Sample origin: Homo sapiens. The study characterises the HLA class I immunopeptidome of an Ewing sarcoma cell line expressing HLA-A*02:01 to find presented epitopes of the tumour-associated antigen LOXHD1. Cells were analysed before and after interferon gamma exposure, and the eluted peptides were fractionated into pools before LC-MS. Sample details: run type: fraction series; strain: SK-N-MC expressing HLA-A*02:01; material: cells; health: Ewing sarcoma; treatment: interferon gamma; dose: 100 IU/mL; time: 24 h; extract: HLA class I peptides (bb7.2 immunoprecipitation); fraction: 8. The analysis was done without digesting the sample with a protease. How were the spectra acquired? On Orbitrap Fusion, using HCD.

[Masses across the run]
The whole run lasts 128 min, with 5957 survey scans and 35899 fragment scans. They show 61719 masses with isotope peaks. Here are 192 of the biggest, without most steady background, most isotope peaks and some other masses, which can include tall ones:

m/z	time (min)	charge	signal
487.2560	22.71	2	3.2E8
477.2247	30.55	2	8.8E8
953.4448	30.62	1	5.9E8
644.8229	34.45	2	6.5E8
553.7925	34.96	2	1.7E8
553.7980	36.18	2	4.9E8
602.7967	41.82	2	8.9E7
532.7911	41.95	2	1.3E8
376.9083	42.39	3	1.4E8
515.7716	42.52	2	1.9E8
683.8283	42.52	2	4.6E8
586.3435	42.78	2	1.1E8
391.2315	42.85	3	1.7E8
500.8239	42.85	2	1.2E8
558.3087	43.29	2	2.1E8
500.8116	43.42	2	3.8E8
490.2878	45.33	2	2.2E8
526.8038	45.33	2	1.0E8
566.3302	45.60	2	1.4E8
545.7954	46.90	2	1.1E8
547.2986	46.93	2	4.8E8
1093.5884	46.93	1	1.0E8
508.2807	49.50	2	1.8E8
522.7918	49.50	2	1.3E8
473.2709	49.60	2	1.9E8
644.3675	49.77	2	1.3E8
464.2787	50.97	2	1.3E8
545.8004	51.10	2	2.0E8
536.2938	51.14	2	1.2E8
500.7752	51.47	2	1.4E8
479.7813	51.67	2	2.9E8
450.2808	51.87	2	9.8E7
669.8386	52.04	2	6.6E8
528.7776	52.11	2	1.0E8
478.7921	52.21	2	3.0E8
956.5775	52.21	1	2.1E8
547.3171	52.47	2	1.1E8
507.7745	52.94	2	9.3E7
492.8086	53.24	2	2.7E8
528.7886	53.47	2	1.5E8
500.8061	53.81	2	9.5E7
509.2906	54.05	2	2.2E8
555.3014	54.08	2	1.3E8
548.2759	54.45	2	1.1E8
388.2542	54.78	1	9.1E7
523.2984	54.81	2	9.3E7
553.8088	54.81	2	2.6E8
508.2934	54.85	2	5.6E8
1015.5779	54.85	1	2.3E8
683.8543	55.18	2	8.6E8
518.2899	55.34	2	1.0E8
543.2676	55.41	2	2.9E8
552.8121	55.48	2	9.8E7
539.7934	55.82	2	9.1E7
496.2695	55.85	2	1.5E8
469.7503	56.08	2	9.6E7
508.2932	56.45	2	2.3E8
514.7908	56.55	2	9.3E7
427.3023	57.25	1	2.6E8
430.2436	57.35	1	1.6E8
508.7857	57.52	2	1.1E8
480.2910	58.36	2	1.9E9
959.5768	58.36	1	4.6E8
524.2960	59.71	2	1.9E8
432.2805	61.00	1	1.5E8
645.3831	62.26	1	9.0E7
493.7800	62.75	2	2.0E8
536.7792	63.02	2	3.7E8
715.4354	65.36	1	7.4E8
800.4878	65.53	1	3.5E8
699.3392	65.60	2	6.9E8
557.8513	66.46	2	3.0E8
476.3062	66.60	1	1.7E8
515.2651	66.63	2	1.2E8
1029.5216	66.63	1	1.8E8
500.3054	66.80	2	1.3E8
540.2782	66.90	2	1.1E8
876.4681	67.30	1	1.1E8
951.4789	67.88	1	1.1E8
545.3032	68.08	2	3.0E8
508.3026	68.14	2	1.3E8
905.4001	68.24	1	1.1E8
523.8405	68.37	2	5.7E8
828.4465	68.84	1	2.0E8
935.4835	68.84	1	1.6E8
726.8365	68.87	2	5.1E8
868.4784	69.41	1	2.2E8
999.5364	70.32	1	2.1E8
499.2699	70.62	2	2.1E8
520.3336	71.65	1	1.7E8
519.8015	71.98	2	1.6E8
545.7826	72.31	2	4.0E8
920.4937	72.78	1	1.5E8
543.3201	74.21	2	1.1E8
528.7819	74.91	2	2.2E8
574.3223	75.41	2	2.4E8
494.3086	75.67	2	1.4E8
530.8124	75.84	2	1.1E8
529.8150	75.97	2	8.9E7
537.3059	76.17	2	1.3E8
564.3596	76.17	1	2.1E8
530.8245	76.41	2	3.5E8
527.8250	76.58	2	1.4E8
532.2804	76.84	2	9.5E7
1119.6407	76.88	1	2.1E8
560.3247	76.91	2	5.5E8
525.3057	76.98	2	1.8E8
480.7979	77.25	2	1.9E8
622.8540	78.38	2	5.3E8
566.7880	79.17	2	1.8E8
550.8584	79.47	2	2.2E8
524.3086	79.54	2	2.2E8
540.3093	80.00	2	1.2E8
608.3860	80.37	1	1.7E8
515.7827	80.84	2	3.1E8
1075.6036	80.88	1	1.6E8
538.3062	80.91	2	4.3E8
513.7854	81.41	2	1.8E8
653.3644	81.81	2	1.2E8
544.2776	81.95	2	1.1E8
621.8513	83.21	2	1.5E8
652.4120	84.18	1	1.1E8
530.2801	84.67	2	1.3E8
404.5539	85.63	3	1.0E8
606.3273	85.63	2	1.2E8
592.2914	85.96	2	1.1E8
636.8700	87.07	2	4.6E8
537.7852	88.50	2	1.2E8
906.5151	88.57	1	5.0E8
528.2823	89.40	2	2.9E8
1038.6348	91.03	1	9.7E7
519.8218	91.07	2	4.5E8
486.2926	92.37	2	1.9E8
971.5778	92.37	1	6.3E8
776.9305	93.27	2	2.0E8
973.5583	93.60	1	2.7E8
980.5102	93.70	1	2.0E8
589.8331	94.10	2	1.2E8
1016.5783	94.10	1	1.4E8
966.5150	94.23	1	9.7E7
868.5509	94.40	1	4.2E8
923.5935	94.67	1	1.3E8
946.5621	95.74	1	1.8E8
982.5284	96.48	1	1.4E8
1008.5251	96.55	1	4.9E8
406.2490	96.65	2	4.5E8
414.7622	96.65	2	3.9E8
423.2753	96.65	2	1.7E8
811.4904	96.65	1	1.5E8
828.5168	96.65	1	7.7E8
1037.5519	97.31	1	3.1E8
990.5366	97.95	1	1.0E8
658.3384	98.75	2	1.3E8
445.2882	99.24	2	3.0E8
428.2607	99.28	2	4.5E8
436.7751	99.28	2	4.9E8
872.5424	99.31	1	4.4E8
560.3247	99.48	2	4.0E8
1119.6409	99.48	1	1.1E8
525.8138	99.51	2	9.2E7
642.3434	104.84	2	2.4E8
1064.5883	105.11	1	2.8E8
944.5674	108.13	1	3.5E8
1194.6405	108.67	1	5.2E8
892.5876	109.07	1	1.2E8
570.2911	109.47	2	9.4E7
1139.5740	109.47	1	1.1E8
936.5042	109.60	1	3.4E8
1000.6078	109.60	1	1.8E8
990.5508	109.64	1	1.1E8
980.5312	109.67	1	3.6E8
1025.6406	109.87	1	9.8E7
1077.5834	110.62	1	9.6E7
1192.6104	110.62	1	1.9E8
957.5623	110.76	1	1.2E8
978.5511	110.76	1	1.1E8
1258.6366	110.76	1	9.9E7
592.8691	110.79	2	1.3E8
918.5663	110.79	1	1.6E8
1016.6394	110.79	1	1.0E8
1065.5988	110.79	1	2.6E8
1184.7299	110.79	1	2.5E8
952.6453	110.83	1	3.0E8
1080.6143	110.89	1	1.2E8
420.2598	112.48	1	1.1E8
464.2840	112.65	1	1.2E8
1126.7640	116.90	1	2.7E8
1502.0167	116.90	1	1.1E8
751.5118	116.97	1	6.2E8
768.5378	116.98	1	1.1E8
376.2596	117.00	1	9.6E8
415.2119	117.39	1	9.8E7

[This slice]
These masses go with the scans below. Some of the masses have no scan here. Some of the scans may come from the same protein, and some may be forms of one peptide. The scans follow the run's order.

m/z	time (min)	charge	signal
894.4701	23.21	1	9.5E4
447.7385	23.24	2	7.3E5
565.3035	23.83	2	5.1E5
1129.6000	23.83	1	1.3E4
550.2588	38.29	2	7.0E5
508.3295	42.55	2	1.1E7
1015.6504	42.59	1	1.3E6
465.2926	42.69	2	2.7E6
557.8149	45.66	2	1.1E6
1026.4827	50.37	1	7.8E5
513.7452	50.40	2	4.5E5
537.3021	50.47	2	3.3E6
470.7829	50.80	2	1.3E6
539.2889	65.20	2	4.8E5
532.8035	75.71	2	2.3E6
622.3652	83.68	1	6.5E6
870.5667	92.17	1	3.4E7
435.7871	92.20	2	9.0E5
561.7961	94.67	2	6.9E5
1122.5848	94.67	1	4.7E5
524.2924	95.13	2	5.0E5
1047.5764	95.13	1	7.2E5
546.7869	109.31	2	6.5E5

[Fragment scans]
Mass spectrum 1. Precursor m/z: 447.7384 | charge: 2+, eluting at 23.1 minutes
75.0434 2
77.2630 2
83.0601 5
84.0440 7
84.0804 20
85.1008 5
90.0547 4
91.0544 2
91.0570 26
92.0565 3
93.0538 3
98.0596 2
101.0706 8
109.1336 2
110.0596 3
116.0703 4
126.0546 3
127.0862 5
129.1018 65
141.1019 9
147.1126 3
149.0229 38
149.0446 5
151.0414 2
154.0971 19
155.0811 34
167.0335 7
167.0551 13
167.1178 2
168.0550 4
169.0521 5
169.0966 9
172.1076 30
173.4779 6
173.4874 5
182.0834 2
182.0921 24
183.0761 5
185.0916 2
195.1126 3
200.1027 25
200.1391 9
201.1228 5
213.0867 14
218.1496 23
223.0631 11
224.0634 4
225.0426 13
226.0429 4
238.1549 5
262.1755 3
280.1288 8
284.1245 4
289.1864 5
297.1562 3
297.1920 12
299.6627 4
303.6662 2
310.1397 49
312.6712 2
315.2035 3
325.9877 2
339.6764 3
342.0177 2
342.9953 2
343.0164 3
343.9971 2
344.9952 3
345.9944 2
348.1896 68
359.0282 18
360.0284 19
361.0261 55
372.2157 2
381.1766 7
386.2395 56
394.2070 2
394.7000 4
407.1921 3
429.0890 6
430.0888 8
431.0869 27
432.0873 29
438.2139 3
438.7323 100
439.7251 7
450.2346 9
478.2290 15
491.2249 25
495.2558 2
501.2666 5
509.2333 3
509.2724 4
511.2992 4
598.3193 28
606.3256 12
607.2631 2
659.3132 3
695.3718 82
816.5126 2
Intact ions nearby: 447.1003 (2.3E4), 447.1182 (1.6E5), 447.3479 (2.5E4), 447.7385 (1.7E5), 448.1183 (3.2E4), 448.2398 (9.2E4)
Match: QAPPDPAKA, 99%
From: Far upstream element-binding protein 1 (FUBP1, Q96AE4)
Annotated peaks: 90.0547 [y1]; 218.1496 [y2]; 289.1864 [y3]; 386.2395 [y4]; 501.2666 [y5]; 598.3193 [y6]; 299.6627 [y6^2+]; 695.3718 [y7]; 348.1896 [y7^2+]; 200.1027 [b2]; 297.1562 [b3]; 394.2070 [b4]; 509.2333 [b5]; 200.1391 [y2-H2O]; 201.1228 [y2-NH3]; 339.6764 [y7-NH3^2+]; 182.0921 [b2-H2O]; 183.0761 [b2-NH3]; 280.1288 [b3-NH3]; 491.2249 [b5-H2O]; 659.3132 [b7-H2O]; 394.7000 [b8-NH3^2+]; 101.0706 [a1]; 172.1076 [a2]; 438.7323 [prec-H2O^2+]; 141.1019 [AP-CO internal]; 167.1178 [PP-CO internal]; 169.0966 [AP internal]; 185.0916 [PD-CO internal]; 195.1126 [PP internal]; 213.0867 [PD internal]; 284.1245 [DPA internal]; 297.1920 [PAK internal]; 310.1397 [PPD internal]; 381.1766 [APPD internal]; 407.1921 [PPDP internal]; 478.2290 [PPDPA internal]; 509.2724 [PDPAK internal]; 606.3256 [PPDPAK internal]; 84.0440 [immonium Q-NH3]; 84.0804 [immonium K-NH3]

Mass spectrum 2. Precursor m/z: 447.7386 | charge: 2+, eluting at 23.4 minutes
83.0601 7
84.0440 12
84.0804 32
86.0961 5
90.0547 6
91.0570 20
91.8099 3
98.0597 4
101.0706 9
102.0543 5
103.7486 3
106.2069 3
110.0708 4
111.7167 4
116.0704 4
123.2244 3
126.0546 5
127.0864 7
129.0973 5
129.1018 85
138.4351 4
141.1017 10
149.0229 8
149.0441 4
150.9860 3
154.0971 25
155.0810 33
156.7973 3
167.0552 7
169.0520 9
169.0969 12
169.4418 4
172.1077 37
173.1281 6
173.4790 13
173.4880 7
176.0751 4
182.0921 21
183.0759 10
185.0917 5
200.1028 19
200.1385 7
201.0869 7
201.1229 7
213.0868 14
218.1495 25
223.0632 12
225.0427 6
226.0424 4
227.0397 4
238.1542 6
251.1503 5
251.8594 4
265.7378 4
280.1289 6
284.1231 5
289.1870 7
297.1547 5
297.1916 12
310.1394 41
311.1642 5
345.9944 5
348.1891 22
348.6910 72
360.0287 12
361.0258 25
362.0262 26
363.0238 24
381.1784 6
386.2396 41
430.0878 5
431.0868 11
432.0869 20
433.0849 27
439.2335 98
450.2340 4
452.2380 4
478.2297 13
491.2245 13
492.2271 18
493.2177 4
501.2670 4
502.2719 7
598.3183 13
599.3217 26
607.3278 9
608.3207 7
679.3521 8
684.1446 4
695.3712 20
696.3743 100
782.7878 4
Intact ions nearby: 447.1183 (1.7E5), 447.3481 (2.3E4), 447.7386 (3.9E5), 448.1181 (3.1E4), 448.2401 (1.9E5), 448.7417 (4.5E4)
Same precursor as scan 1 and at about the same time. The peaks in common include scan 1's y1, y2, y3, y4, y5, y6, y7 and y7^2+.
Match: QAPPDPAKA, 99%
From: Far upstream element-binding protein 1 (FUBP1, Q96AE4)
Annotated peaks: 90.0547 [y1]; 218.1495 [y2]; 289.1870 [y3]; 386.2396 [y4]; 501.2670 [y5]; 598.3183 [y6]; 695.3712 [y7]; 348.1891 [y7^2+]; 200.1028 [b2]; 297.1547 [b3]; 200.1385 [y2-H2O]; 201.1229 [y2-NH3]; 182.0921 [b2-H2O]; 183.0759 [b2-NH3]; 280.1289 [b3-NH3]; 491.2245 [b5-H2O]; 101.0706 [a1]; 172.1077 [a2]; 284.1231 [DPA internal]; 297.1916 [PAK internal]; 310.1394 [PPD internal]; 381.1784 [APPD internal]; 478.2297 [PPDPA internal]; 84.0440 [immonium Q-NH3]; 84.0804 [immonium K-NH3]

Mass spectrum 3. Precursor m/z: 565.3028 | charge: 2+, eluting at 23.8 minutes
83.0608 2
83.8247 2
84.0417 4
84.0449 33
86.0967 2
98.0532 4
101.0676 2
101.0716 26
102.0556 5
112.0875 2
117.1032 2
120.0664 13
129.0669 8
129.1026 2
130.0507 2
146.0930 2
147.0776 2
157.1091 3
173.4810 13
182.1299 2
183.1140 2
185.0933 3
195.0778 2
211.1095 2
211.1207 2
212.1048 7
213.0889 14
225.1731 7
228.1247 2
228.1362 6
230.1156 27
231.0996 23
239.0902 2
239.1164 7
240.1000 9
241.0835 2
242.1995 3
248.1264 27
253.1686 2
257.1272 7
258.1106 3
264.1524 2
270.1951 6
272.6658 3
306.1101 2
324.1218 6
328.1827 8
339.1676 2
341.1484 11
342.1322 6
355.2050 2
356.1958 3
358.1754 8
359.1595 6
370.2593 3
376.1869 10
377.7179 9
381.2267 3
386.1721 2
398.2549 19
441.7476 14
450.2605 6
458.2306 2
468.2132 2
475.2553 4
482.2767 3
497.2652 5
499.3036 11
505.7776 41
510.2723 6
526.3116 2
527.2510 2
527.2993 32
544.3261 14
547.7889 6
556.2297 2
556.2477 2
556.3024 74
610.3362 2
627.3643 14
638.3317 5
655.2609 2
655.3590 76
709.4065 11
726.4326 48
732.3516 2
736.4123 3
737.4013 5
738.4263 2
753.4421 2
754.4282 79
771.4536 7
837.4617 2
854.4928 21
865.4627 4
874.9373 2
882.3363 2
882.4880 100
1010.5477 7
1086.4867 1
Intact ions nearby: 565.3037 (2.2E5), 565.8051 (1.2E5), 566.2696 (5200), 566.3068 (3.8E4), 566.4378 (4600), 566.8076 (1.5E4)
Match: RIQEQVQQT, 99%
From: Plakophilin-2 (PKP2, Q99959)
Annotated peaks: 120.0664 [y1]; 248.1264 [y2]; 376.1869 [y3]; 475.2553 [y4]; 270.1951 [b2]; 398.2549 [b3]; 527.2993 [b4]; 264.1524 [b4^2+]; 655.3590 [b5]; 328.1827 [b5^2+]; 754.4282 [b6]; 377.7179 [b6^2+]; 882.4880 [b7]; 441.7476 [b7^2+]; 1010.5477 [b8]; 505.7776 [b8^2+]; 102.0556 [y1-H2O]; 230.1156 [y2-H2O]; 231.0996 [y2-NH3]; 358.1754 [y3-H2O]; 359.1595 [y3-NH3]; 458.2306 [y4-NH3]; 253.1686 [b2-NH3]; 381.2267 [b3-NH3]; 510.2723 [b4-NH3]; 638.3317 [b5-NH3]; 736.4123 [b6-H2O]; 737.4013 [b6-NH3]; 865.4627 [b7-NH3]; 497.2652 [b8-NH3^2+]; 242.1995 [a2]; 370.2593 [a3]; 499.3036 [a4]; 627.3643 [a5]; 726.4326 [a6]; 854.4928 [a7]; 556.3024 [prec-H2O^2+]; 228.1362 [QV internal]; 240.1000 [QE-H2O internal]; 257.1272 [QQ internal]; 258.1106 [QE internal]; 356.1958 [QVQ internal]; 386.1721 [QEQ internal]; 84.0449 [immonium E-H2O]; 86.0967 [immonium L/I]; 101.0716 [immonium Q]; 112.0875 [immonium R-NH3]

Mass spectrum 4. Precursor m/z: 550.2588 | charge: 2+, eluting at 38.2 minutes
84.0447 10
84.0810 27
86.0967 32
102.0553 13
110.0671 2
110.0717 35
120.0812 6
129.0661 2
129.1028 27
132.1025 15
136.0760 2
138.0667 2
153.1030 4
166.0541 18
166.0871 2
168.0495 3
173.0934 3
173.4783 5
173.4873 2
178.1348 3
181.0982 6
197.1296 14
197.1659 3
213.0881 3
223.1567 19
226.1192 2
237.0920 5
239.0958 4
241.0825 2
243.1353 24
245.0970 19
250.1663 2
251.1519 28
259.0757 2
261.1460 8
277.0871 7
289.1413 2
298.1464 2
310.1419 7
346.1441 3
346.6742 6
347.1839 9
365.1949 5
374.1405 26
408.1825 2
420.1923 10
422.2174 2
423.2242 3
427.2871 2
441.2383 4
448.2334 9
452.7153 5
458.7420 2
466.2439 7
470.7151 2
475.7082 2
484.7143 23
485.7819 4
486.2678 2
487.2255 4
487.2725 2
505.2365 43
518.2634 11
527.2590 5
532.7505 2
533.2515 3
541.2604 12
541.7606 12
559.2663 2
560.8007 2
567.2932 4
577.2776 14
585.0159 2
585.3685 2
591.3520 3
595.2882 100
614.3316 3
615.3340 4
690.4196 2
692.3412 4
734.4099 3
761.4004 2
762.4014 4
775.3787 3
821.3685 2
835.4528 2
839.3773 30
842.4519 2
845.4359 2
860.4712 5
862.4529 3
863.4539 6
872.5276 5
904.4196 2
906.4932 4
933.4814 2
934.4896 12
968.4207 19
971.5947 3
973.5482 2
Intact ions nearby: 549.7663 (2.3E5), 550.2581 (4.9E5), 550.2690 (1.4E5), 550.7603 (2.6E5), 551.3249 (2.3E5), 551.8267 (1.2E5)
Match: HLNTEPM[Oxidation]EI, 99%
From: Signal transducer and activator of transcription 2 (STAT2, P52630)
Annotated peaks: 132.1025 [y1]; 261.1460 [y2]; 408.1825 [y3]; 505.2365 [y4]; 251.1519 [b2]; 365.1949 [b3]; 466.2439 [b4]; 595.2882 [b5]; 298.1464 [b5^2+]; 692.3412 [b6]; 346.6742 [b6^2+]; 839.3773 [b7]; 420.1923 [b7^2+]; 968.4207 [b8]; 484.7143 [b8^2+]; 243.1353 [y2-H2O]; 441.2383 [y4-CH4SO]; 487.2255 [y4-H2O]; 347.1839 [b3-H2O]; 448.2334 [b4-H2O]; 577.2776 [b5-H2O]; 289.1413 [b5-H2O^2+]; 775.3787 [b7-CH4SO]; 821.3685 [b7-H2O]; 904.4196 [b8-CH4SO]; 475.7082 [b8-H2O^2+]; 223.1567 [a2]; 567.2932 [a5]; 518.2634 [prec-CH4SO^2+]; 541.2604 [prec-H2O^2+]; 245.0970 [PM[Oxidation] internal]; 259.0757 [M[Oxidation]E-H2O internal]; 277.0871 [M[Oxidation]E internal]; 374.1405 [EPM[Oxidation] internal]; 84.0447 [immonium E-H2O]; 86.0967 [immonium L/I]; 102.0553 [immonium E]; 110.0717 [immonium H]; 541.7606 [prec-H2O^2+ isotope]
Likely co-fragmented peptide: RISEQFTAM[Oxidation] (2+, m/z 549.77): 166.0541 [y1]; 237.0920 [y2]; 486.2678 [b4]; 614.3316 [b5]; 761.4004 [b6]; 862.4529 [b7]; 933.4814 [b8]

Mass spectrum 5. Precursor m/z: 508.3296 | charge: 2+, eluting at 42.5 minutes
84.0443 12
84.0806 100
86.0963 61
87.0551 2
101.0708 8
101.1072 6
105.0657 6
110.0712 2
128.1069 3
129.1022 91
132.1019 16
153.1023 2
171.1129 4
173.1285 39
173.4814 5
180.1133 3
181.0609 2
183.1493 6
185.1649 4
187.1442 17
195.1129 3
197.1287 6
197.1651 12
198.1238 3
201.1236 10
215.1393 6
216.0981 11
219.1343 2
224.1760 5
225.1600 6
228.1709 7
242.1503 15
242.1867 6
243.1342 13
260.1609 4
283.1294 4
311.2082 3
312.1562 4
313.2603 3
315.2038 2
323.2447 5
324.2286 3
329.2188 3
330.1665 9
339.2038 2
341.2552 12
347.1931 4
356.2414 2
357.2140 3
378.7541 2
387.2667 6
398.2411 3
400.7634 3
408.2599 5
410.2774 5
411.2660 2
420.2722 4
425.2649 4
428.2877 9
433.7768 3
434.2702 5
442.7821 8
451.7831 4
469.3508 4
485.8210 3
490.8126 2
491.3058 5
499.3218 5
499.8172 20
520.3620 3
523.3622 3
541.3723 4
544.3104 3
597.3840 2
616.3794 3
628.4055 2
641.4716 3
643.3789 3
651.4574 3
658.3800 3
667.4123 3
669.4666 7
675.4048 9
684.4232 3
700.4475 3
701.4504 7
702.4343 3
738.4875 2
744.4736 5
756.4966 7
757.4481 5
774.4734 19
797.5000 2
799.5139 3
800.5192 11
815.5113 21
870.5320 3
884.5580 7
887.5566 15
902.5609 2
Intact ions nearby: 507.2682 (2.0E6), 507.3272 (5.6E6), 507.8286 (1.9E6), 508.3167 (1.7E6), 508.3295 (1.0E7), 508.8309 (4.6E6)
Match: KLVKSISQL, 99%
From: Signal transducer and activator of transcription 2 (STAT2, P52630)
Annotated peaks: 132.1019 [y1]; 260.1609 [y2]; 347.1931 [y3]; 675.4048 [y6]; 774.4734 [y7]; 887.5566 [y8]; 242.1867 [b2]; 341.2552 [b3]; 469.3508 [b4]; 669.4666 [b6]; 756.4966 [b7]; 378.7541 [b7^2+]; 884.5580 [b8]; 442.7821 [b8^2+]; 242.1503 [y2-H2O]; 243.1342 [y2-NH3]; 330.1665 [y3-NH3]; 658.3800 [y6-NH3]; 757.4481 [y7-NH3]; 870.5320 [y8-NH3]; 224.1760 [b2-H2O]; 225.1600 [b2-NH3]; 323.2447 [b3-H2O]; 324.2286 [b3-NH3]; 651.4574 [b6-H2O]; 738.4875 [b7-H2O]; 433.7768 [b8-H2O^2+]; 434.2702 [b8-NH3^2+]; 101.1072 [a1]; 313.2603 [a3]; 641.4716 [a6]; 499.3218 [prec-H2O^2+]; 499.8172 [prec-NH3^2+]; 311.2082 [KSI-H2O internal]; 315.2038 [VKS internal]; 329.2188 [KSI internal]; 428.2877 [LVKS internal]; 84.0443 [immonium Q-NH3]; 84.0806 [immonium K-NH3]; 86.0963 [immonium L/I]; 101.0708 [immonium Q]

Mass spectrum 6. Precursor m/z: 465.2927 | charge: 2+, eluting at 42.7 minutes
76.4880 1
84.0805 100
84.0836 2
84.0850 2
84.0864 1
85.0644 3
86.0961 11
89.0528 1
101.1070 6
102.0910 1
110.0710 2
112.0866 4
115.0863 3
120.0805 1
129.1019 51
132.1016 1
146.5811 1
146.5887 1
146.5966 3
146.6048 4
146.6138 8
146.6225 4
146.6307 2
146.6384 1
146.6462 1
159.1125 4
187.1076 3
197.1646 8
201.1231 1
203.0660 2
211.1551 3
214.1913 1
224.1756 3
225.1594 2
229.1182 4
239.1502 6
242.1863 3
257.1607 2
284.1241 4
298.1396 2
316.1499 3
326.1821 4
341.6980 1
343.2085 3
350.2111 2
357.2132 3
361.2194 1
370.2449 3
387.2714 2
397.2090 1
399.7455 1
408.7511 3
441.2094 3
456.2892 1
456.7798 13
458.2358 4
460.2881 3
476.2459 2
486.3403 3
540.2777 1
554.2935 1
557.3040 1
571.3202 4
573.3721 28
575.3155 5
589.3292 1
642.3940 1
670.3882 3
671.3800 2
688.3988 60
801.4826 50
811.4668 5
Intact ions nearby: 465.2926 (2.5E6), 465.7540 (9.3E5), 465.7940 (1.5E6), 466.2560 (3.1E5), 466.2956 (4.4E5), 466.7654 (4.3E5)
Match: KLDSVRVL, 99%
From: Myc proto-oncogene protein (MYC, P01106)
Annotated peaks: 132.1016 [y1]; 387.2714 [y3]; 486.3403 [y4]; 573.3721 [y5]; 688.3988 [y6]; 801.4826 [y7]; 242.1863 [b2]; 357.2132 [b3]; 350.2111 [b6^2+]; 399.7455 [b7^2+]; 370.2449 [y3-NH3]; 670.3882 [y6-H2O]; 224.1756 [b2-H2O]; 225.1594 [b2-NH3]; 341.6980 [b6-NH3^2+]; 101.1070 [a1]; 214.1913 [a2]; 456.2892 [prec-H2O^2+]; 456.7798 [prec-NH3^2+]; 159.1125 [SV-CO internal]; 187.1076 [SV internal]; 201.1231 [LD-CO internal]; 203.0660 [DS internal]; 229.1182 [LD internal]; 298.1396 [LDS-H2O internal]; 316.1499 [LDS internal]; 343.2085 [SVR internal]; 458.2358 [DSVR internal]; 84.0805 [immonium K-NH3]; 86.0961 [immonium L/I]; 112.0866 [immonium R-NH3]

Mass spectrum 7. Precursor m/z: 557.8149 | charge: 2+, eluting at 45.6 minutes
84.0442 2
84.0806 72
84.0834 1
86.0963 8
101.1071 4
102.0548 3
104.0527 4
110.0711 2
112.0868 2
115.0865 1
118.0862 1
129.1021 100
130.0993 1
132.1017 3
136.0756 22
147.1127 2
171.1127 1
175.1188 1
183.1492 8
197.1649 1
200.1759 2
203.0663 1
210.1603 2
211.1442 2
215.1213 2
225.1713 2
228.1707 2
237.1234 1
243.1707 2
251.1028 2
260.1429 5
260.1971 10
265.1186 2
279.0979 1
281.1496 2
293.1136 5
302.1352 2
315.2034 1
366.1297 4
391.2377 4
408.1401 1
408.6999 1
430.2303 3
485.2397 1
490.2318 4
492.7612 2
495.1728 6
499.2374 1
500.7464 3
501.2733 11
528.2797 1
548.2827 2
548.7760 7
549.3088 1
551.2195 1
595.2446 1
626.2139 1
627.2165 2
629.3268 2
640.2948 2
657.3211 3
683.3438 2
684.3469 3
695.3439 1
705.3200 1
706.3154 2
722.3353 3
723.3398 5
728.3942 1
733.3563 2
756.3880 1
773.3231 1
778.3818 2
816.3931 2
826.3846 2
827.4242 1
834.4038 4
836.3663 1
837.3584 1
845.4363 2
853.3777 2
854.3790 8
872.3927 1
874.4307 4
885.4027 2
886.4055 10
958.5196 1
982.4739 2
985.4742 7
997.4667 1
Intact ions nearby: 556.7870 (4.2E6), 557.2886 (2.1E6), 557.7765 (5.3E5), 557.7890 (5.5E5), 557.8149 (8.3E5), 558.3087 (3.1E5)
Match: RLEEEVARL, 90%
From: Inositol 1,4,5-trisphosphate receptor-interacting protein (ITPRIP, Q8IWB1)
Annotated peaks: 132.1017 [y1]; 845.4363 [y7]; 958.5196 [y8]; 528.2797 [b4]; 657.3211 [b5]; 756.3880 [b6]; 827.4242 [b7]; 640.2948 [b5-NH3]; 629.3268 [a5]; 728.3942 [a6]; 84.0442 [immonium E-H2O]; 86.0963 [immonium L/I]; 102.0548 [immonium E]; 112.0868 [immonium R-NH3]
Likely co-fragmented peptide: KVSDYEMKL (2+, m/z 556.79): 228.1707 [b2]; 260.1971 [y2]; 315.2034 [b3]; 391.2377 [y3]; 430.2303 [b4]; 683.3438 [y5]; 722.3353 [b6]; 853.3777 [b7]; 885.4027 [y7]

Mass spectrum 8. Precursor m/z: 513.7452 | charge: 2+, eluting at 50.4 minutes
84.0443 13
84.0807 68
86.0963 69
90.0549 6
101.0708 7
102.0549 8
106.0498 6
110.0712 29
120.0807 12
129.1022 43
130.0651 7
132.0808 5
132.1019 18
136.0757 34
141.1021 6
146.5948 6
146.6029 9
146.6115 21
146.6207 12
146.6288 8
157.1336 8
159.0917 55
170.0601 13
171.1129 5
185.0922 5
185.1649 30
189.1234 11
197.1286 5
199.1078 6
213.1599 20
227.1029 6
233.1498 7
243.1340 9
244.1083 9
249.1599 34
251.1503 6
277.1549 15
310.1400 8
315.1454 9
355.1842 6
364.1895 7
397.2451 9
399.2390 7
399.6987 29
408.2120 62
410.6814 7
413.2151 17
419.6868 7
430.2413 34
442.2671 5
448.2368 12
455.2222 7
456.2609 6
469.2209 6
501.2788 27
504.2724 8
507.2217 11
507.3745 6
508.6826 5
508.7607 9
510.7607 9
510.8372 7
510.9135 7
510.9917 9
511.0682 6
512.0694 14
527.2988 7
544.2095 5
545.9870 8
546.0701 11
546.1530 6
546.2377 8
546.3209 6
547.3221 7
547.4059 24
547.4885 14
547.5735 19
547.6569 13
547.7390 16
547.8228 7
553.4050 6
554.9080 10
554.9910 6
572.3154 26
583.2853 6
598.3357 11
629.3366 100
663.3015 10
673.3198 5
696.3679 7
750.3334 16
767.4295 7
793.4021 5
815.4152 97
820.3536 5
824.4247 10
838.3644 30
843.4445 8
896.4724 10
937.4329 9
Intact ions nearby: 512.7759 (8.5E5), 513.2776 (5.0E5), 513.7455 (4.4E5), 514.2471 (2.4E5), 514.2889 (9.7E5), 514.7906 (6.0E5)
Match: YISPETM[Oxidation]VA, 98%
From: M-phase inducer phosphatase 2 (CDC25B, P30305)
Annotated peaks: 90.0549 [y1]; 189.1234 [y2]; 663.3015 [y6]; 750.3334 [y7]; 277.1549 [b2]; 364.1895 [b3]; 838.3644 [b7]; 937.4329 [b8]; 171.1129 [y2-H2O]; 673.3198 [b6-H2O]; 820.3536 [b7-H2O]; 249.1599 [a2]; 84.0443 [immonium E-H2O]; 86.0963 [immonium L/I]; 102.0549 [immonium E]; 136.0757 [immonium Y]

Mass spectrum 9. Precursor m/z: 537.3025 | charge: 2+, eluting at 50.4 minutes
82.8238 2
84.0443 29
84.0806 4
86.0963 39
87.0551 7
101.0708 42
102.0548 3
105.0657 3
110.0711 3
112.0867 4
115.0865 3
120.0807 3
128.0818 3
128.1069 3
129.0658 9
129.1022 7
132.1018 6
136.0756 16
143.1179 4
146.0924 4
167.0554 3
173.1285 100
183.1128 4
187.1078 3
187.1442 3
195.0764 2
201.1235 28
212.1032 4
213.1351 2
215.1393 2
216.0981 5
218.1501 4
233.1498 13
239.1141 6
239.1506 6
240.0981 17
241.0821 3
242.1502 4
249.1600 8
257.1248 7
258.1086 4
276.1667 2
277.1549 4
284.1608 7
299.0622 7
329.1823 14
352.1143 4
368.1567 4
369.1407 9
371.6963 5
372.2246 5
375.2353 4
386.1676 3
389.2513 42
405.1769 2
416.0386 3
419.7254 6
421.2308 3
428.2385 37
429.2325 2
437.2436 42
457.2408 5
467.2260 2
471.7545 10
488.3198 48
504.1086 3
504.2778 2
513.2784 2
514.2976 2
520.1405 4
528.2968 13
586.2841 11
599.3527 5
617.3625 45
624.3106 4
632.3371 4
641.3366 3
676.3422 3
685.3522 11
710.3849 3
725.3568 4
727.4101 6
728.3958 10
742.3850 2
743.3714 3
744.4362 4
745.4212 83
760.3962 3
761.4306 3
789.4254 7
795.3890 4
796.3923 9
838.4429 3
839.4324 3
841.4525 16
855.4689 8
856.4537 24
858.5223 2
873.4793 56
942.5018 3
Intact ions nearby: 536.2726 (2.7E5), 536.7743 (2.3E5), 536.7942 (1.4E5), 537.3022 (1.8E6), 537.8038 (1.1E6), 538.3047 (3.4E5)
Match: SLQQEVRTL, 99%
From: TBC1 domain family member 2B (TBC1D2B, Q9UPU7)
Annotated peaks: 132.1018 [y1]; 233.1498 [y2]; 389.2513 [y3]; 488.3198 [y4]; 617.3625 [y5]; 745.4212 [y6]; 873.4793 [y7]; 437.2436 [y7^2+]; 201.1235 [b2]; 329.1823 [b3]; 457.2408 [b4]; 586.2841 [b5]; 685.3522 [b6]; 841.4525 [b7]; 421.2308 [b7^2+]; 942.5018 [b8]; 471.7545 [b8^2+]; 215.1393 [y2-H2O]; 372.2246 [y3-NH3]; 599.3527 [y5-H2O]; 727.4101 [y6-H2O]; 728.3958 [y6-NH3]; 855.4689 [y7-H2O]; 856.4537 [y7-NH3]; 428.2385 [y7-H2O^2+]; 183.1128 [b2-H2O]; 173.1285 [a2]; 528.2968 [prec-H2O^2+]; 240.0981 [QE-H2O internal]; 242.1502 [LQ internal]; 257.1248 [QQ internal]; 258.1086 [QE internal]; 368.1567 [QQE-H2O internal]; 386.1676 [QQE internal]; 513.2784 [QEVR internal]; 84.0443 [immonium E-H2O]; 86.0963 [immonium L/I]; 101.0708 [immonium Q]; 102.0548 [immonium E]; 112.0867 [immonium R-NH3]

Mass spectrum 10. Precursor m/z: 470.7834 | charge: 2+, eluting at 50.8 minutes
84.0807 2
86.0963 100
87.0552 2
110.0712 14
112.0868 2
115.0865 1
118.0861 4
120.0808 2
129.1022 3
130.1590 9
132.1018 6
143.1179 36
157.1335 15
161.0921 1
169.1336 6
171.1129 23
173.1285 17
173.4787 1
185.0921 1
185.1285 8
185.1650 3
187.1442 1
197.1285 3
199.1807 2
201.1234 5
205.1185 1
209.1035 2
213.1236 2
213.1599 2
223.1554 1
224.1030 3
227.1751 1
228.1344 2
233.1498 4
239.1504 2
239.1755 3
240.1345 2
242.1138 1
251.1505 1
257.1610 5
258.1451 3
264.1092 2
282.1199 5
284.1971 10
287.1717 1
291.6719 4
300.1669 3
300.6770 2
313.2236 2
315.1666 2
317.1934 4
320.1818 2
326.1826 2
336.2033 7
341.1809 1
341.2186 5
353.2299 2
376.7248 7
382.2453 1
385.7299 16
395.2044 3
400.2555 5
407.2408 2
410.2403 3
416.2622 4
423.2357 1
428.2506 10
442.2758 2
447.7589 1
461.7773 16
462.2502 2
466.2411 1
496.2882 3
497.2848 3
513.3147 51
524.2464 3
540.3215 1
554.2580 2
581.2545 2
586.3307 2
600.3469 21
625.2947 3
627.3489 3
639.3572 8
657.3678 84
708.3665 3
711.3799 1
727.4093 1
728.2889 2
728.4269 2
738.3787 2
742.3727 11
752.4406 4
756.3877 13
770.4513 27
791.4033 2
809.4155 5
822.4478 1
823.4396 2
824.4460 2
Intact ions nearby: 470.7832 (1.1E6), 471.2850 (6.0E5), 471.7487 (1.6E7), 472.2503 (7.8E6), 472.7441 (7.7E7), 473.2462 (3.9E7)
Match: GLLGSPVRAA, 99%
From: M-phase inducer phosphatase 2 (CDC25B, P30305)
Annotated peaks: 161.0921 [y2]; 317.1934 [y3]; 416.2622 [y4]; 513.3147 [y5]; 257.1610 [y5^2+]; 600.3469 [y6]; 300.6770 [y6^2+]; 657.3678 [y7]; 770.4513 [y8]; 385.7299 [y8^2+]; 442.2758 [y9^2+]; 171.1129 [b2]; 284.1971 [b3]; 341.2186 [b4]; 428.2506 [b5]; 300.1669 [y3-NH3]; 496.2882 [y5-NH3]; 291.6719 [y6-H2O^2+]; 639.3572 [y7-H2O]; 320.1818 [y7-H2O^2+]; 752.4406 [y8-H2O]; 376.7248 [y8-H2O^2+]; 410.2403 [b5-H2O]; 143.1179 [a2]; 313.2236 [a4]; 400.2555 [a5]; 461.7773 [prec-H2O^2+]; 169.1336 [PV-CO internal]; 185.0921 [SP internal]; 197.1285 [PV internal]; 199.1807 [LL-CO internal]; 224.1030 [GSP-H2O internal]; 227.1751 [LL internal]; 240.1345 [LGS-H2O internal]; 242.1138 [GSP internal]; 258.1451 [LGS internal]; 341.1809 [GSPV internal]; 353.2299 [PVR internal]; 86.0963 [immonium L/I]; 112.0868 [immonium R-NH3]

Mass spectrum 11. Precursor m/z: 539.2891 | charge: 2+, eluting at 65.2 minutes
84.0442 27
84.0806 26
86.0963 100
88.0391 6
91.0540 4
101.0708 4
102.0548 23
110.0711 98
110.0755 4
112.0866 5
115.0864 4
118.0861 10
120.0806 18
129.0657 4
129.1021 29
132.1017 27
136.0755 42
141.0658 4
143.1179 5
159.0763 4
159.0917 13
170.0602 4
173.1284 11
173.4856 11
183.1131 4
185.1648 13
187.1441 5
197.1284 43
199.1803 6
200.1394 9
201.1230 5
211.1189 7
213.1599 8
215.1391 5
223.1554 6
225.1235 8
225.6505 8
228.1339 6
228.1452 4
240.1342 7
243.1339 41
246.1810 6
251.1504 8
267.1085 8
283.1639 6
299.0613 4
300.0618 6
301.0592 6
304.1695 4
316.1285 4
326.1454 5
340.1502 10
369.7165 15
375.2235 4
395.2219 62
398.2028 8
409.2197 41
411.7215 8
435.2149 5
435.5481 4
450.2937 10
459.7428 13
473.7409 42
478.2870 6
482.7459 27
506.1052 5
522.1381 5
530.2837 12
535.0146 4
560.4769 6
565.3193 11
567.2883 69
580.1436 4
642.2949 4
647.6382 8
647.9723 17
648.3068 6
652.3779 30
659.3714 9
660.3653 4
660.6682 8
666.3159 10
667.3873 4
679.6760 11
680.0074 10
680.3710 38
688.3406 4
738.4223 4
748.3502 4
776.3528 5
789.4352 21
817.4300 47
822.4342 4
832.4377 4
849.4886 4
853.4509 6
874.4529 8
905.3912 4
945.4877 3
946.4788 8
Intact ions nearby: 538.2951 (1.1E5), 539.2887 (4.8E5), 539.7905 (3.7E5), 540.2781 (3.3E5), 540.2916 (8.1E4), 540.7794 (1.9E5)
Match: [Gln->pyro-Glu]-QLDARLHEL, 99%
From: Inositol 1,4,5-trisphosphate receptor-interacting protein (ITPRIP, Q8IWB1)
Annotated peaks: 132.1017 [y1]; 398.2028 [y3]; 667.3873 [y5]; 738.4223 [y6]; 369.7165 [y6^2+]; 853.4509 [y7]; 225.1235 [b2]; 340.1502 [b3]; 567.2883 [b5]; 680.3710 [b6]; 817.4300 [b7]; 409.2197 [b7^2+]; 946.4788 [b8]; 473.7409 [b8^2+]; 243.1339 [y2-H2O]; 84.0442 [a1]; 197.1284 [a2]; 652.3779 [a6]; 789.4352 [a7]; 530.2837 [prec-H2O^2+]; 223.1554 [LH-CO internal]; 228.1452 [AR internal]; 251.1504 [LH internal]; 267.1085 [HE internal]; 478.2870 [ARLH internal]; 86.0963 [immonium L/I]; 88.0391 [immonium D]; 101.0708 [immonium Q]; 102.0548 [immonium E]; 110.0711 [immonium H]; 112.0866 [immonium R-NH3]

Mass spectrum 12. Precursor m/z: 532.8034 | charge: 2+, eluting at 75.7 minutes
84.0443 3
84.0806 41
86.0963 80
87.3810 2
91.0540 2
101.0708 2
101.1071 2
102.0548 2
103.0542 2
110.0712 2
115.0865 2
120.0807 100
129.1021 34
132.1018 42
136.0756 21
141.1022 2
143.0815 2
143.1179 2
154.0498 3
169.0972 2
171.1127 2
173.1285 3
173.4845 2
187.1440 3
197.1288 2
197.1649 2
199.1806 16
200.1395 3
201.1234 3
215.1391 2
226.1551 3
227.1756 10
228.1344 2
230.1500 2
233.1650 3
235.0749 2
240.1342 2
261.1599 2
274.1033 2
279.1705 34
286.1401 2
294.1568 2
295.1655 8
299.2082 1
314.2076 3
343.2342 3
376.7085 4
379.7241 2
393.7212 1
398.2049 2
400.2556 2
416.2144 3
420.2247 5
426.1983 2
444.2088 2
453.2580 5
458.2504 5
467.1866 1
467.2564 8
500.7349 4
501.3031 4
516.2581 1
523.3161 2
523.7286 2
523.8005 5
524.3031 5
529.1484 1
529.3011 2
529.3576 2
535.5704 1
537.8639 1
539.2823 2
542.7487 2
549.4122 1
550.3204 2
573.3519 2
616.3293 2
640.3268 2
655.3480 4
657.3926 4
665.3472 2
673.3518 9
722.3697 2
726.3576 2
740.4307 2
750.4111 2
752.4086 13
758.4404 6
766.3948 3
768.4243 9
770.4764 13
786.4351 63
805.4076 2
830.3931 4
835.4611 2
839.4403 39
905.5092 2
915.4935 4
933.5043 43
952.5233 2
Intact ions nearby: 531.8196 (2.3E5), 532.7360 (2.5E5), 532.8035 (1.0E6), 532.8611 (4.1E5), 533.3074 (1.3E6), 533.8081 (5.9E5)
Match: KTLGTDGLFL, 99%
From: Selenoprotein N (SELENON, Q9NZV5)
Annotated peaks: 132.1018 [y1]; 279.1705 [y2]; 665.3472 [y6]; 722.3697 [y7]; 835.4611 [y8]; 230.1500 [b2]; 343.2342 [b3]; 400.2556 [b4]; 501.3031 [b5]; 616.3293 [b6]; 673.3518 [b7]; 786.4351 [b8]; 393.7212 [b8^2+]; 933.5043 [b9]; 467.2564 [b9^2+]; 261.1599 [y2-H2O]; 768.4243 [b8-H2O]; 915.4935 [b9-H2O]; 458.2504 [b9-H2O^2+]; 101.1071 [a1]; 758.4404 [a8]; 905.5092 [a9]; 523.8005 [prec-H2O^2+]; 143.1179 [LG-CO internal]; 171.1127 [LG internal]; 187.1440 [TL-CO internal]; 197.1288 [TL-H2O internal]; 215.1391 [TL internal]; 274.1033 [GTD internal]; 286.1401 [DGL internal]; 84.0806 [immonium K-NH3]; 86.0963 [immonium L/I]; 120.0807 [immonium F]; 524.3031 [prec-H2O^2+ isotope]

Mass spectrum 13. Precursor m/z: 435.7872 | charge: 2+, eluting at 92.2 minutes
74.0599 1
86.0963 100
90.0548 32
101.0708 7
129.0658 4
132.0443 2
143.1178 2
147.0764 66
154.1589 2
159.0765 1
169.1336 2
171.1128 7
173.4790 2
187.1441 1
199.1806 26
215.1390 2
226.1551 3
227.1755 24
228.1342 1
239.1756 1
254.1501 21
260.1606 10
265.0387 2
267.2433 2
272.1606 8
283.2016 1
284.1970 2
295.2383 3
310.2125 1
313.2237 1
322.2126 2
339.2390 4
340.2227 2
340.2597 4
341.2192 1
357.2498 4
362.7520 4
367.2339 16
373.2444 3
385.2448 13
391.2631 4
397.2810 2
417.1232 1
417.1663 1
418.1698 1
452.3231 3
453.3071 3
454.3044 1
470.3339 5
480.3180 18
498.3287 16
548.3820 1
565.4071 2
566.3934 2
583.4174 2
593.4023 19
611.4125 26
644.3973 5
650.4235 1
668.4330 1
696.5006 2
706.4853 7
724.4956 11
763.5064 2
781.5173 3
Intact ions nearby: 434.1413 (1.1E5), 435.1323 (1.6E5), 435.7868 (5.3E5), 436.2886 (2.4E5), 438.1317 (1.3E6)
Match: IIIGTIIGA, 98%
From: Cystine/glutamate transporter (SLC7A11, Q9UPY5)
Annotated peaks: 90.0548 [y1]; 147.0764 [y2]; 260.1606 [y3]; 373.2444 [y4]; 644.3973 [y7]; 227.1755 [b2]; 340.2597 [b3]; 397.2810 [b4]; 498.3287 [b5]; 611.4125 [b6]; 724.4956 [b7]; 781.5173 [b8]; 129.0658 [y2-H2O]; 480.3180 [b5-H2O]; 593.4023 [b6-H2O]; 706.4853 [b7-H2O]; 763.5064 [b8-H2O]; 199.1806 [a2]; 470.3339 [a5]; 583.4174 [a6]; 696.5006 [a7]; 143.1178 [IG-CO internal]; 159.0765 [GT internal]; 171.1128 [IG internal]; 187.1441 [TI-CO internal]; 215.1390 [TI internal]; 254.1501 [IGT-H2O internal]; 272.1606 [IGT internal]; 284.1970 [IIG internal]; 385.2448 [IIGT internal]; 74.0599 [immonium T]; 86.0963 [immonium L/I]

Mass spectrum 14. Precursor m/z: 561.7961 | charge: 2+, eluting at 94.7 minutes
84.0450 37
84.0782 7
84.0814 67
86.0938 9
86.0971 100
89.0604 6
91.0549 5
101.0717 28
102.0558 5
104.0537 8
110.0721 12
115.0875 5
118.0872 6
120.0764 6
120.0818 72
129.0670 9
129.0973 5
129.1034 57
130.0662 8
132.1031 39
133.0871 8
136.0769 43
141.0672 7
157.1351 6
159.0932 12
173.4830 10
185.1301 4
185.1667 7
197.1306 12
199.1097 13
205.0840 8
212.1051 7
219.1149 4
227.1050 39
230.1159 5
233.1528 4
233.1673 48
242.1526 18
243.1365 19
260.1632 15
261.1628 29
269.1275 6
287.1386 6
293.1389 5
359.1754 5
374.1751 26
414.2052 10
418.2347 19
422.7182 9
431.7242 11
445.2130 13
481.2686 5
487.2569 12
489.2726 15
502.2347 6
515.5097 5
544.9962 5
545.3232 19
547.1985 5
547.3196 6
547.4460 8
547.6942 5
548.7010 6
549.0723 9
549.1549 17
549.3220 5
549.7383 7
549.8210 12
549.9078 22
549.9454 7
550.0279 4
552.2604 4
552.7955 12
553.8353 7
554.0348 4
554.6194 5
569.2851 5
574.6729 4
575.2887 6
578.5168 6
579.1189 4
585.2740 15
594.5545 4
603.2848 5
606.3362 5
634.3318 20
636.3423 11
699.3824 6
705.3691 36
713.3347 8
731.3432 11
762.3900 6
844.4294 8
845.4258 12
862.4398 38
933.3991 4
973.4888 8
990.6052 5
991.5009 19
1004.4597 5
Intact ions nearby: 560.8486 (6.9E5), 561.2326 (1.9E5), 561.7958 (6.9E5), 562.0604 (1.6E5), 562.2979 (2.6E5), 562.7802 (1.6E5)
Match: FLPEFAGTQL, 99%
From: DNA-(apurinic or apyrimidinic site) endonuclease 2 (APEX2, Q9UBZ4)
Annotated peaks: 132.1031 [y1]; 260.1632 [y2]; 418.2347 [y4]; 489.2726 [y5]; 636.3423 [y6]; 862.4398 [y8]; 261.1628 [b2]; 487.2569 [b4]; 634.3318 [b5]; 705.3691 [b6]; 762.3900 [b7]; 991.5009 [b9]; 242.1526 [y2-H2O]; 243.1365 [y2-NH3]; 844.4294 [y8-H2O]; 845.4258 [b8-H2O]; 973.4888 [b9-H2O]; 233.1673 [a2]; 606.3362 [a5]; 552.7955 [prec-H2O^2+]; 212.1051 [AGT-H2O internal]; 230.1159 [AGT internal]; 269.1275 [GTQ-H2O internal]; 287.1386 [GTQ internal]; 374.1751 [PEF internal]; 445.2130 [PEFA internal]; 502.2347 [PEFAG internal]; 603.2848 [PEFAGT internal]; 84.0450 [immonium E-H2O]; 86.0971 [immonium L/I]; 101.0717 [immonium Q]; 102.0558 [immonium E]; 120.0818 [immonium F]

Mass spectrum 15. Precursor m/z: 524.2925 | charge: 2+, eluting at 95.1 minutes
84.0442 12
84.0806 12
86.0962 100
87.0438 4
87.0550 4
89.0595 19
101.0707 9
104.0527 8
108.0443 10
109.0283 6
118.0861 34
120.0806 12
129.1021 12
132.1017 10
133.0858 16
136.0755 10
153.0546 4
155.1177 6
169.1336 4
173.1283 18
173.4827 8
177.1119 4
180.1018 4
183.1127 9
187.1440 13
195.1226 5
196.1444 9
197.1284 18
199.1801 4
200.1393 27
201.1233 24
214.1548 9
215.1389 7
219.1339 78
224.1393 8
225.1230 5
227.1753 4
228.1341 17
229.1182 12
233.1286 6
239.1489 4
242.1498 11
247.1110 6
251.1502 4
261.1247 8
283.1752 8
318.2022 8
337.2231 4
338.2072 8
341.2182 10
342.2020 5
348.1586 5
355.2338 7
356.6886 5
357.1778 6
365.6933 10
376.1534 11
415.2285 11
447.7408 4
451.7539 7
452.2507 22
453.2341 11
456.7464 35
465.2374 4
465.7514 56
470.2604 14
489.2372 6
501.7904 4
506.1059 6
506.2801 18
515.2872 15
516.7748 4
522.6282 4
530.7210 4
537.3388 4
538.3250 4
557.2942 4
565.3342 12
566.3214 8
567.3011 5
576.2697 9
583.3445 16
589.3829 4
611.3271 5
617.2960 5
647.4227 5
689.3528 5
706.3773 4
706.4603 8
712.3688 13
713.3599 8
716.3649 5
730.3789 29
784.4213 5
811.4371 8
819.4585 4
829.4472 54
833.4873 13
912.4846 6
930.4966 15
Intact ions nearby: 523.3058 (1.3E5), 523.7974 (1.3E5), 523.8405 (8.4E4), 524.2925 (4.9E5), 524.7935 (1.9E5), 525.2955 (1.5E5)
Match: QLLDIM[Oxidation]VTV, 99%
From: E3 ubiquitin-protein ligase UBR3 (UBR3, Q6ZT12)
Annotated peaks: 118.0861 [y1]; 219.1339 [y2]; 318.2022 [y3]; 465.2374 [y4]; 242.1498 [b2]; 355.2338 [b3]; 470.2604 [b4]; 583.3445 [b5]; 730.3789 [b6]; 829.4472 [b7]; 930.4966 [b8]; 201.1233 [y2-H2O]; 224.1393 [b2-H2O]; 225.1230 [b2-NH3]; 337.2231 [b3-H2O]; 338.2072 [b3-NH3]; 452.2507 [b4-H2O]; 453.2341 [b4-NH3]; 565.3342 [b5-H2O]; 566.3214 [b5-NH3]; 712.3688 [b6-H2O]; 713.3599 [b6-NH3]; 811.4371 [b7-H2O]; 912.4846 [b8-H2O]; 101.0707 [a1]; 214.1548 [a2]; 515.2872 [prec-H2O^2+]; 199.1801 [LL-CO internal]; 227.1753 [LL internal]; 229.1182 [LD internal]; 247.1110 [M[Oxidation]V internal]; 261.1247 [IM[Oxidation] internal]; 342.2020 [LLD internal]; 348.1586 [M[Oxidation]VT internal]; 376.1534 [DIM[Oxidation] internal]; 489.2372 [LDIM[Oxidation] internal]; 84.0442 [immonium Q-NH3]; 86.0962 [immonium L/I]; 104.0527 [immonium M]

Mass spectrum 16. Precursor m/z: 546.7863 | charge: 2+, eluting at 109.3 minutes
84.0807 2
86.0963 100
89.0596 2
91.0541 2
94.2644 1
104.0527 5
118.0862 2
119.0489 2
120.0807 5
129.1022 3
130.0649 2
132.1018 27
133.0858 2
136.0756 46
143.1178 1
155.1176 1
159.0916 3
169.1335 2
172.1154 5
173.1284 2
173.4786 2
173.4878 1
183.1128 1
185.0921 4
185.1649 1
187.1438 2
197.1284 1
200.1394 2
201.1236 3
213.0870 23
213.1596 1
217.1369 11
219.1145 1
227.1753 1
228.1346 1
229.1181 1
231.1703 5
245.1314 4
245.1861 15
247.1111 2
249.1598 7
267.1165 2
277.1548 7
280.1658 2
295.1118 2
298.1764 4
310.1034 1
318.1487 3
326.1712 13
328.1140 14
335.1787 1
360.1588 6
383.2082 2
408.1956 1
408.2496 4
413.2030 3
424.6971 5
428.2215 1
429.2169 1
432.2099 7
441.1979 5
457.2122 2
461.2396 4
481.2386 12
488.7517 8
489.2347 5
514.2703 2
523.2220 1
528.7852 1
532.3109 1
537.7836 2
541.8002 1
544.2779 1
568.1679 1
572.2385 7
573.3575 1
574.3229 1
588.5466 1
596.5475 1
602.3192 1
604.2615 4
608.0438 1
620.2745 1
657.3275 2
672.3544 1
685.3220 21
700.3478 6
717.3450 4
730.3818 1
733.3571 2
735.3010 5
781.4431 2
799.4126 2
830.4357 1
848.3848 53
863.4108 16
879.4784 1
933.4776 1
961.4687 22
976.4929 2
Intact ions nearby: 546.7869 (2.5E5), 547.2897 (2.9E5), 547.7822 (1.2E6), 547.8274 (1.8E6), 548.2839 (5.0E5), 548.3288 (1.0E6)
Match: MIDPDIYLL, 99%
From: E3 ubiquitin-protein ligase UBR3 (UBR3, Q6ZT12)
Annotated peaks: 132.1018 [y1]; 245.1861 [y2]; 408.2496 [y3]; 245.1314 [b2]; 360.1588 [b3]; 457.2122 [b4]; 572.2385 [b5]; 685.3220 [b6]; 848.3848 [b7]; 961.4687 [b8]; 227.1753 [y2-H2O]; 830.4357 [y7-H2O]; 217.1369 [a2]; 429.2169 [a4]; 657.3275 [a6]; 933.4776 [a8]; 537.7836 [prec-H2O^2+]; 185.0921 [DP-CO internal]; 201.1236 [ID-CO internal]; 213.0870 [DP internal]; 229.1181 [ID internal]; 249.1598 [IY-CO internal]; 277.1548 [IY internal]; 326.1712 [IDP internal]; 328.1140 [DPD internal]; 441.1979 [IDPD internal]; 489.2347 [PDIY internal]; 602.3192 [PDIYL internal]; 86.0963 [immonium L/I]; 104.0527 [immonium M]; 136.0756 [immonium Y]

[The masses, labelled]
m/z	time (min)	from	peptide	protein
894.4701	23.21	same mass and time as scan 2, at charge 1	QAPPDPAKA	FUBP1
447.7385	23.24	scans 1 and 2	QAPPDPAKA	FUBP1
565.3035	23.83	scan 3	RIQEQVQQT	PKP2
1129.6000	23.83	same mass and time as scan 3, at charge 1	RIQEQVQQT	PKP2
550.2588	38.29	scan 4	HLNTEPM[Oxidation]EI	STAT2
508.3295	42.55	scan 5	KLVKSISQL	STAT2
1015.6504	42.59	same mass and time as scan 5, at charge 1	KLVKSISQL	STAT2
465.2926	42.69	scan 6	KLDSVRVL	MYC
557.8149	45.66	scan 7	RLEEEVARL	ITPRIP
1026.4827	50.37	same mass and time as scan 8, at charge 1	YISPETM[Oxidation]VA	CDC25B
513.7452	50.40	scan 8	YISPETM[Oxidation]VA	CDC25B
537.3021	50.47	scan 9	SLQQEVRTL	TBC1D2B
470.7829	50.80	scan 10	GLLGSPVRAA	CDC25B
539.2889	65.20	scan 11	[Gln->pyro-Glu]-QLDARLHEL	ITPRIP
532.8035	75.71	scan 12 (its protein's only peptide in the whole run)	KTLGTDGLFL	SELENON (rests on one peptide)
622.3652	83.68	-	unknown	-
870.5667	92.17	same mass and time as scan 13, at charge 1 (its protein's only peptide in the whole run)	IIIGTIIGA	SLC7A11 (rests on one peptide)
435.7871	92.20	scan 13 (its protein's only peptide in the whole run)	IIIGTIIGA	SLC7A11 (rests on one peptide)
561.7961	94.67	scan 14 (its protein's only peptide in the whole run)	FLPEFAGTQL	APEX2 (rests on one peptide)
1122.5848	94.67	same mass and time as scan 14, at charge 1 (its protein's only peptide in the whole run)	FLPEFAGTQL	APEX2 (rests on one peptide)
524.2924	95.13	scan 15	QLLDIM[Oxidation]VTV	UBR3
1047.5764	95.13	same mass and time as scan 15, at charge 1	QLLDIM[Oxidation]VTV	UBR3
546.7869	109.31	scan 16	MIDPDIYLL	UBR3

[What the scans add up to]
- Scans 4 and 5: 2 peptides of Signal transducer and activator of transcription 2 (STAT2, P52630). These scans cover residues 158-166 and 797-805 of its 851 residues.
- Scans 7 and 11: 2 peptides of Inositol 1,4,5-trisphosphate receptor-interacting protein (ITPRIP, Q8IWB1). These scans cover residues 54-62 and 453-461 of its 547 residues.
- Scans 8 and 10: 2 peptides of M-phase inducer phosphatase 2 (CDC25B, P30305). These scans cover residues 38-47 and 414-422 of its 580 residues.
- Scans 15 and 16: 2 peptides of E3 ubiquitin-protein ligase UBR3 (UBR3, Q6ZT12). These scans cover residues 465-473 and 708-716 of its 1888 residues.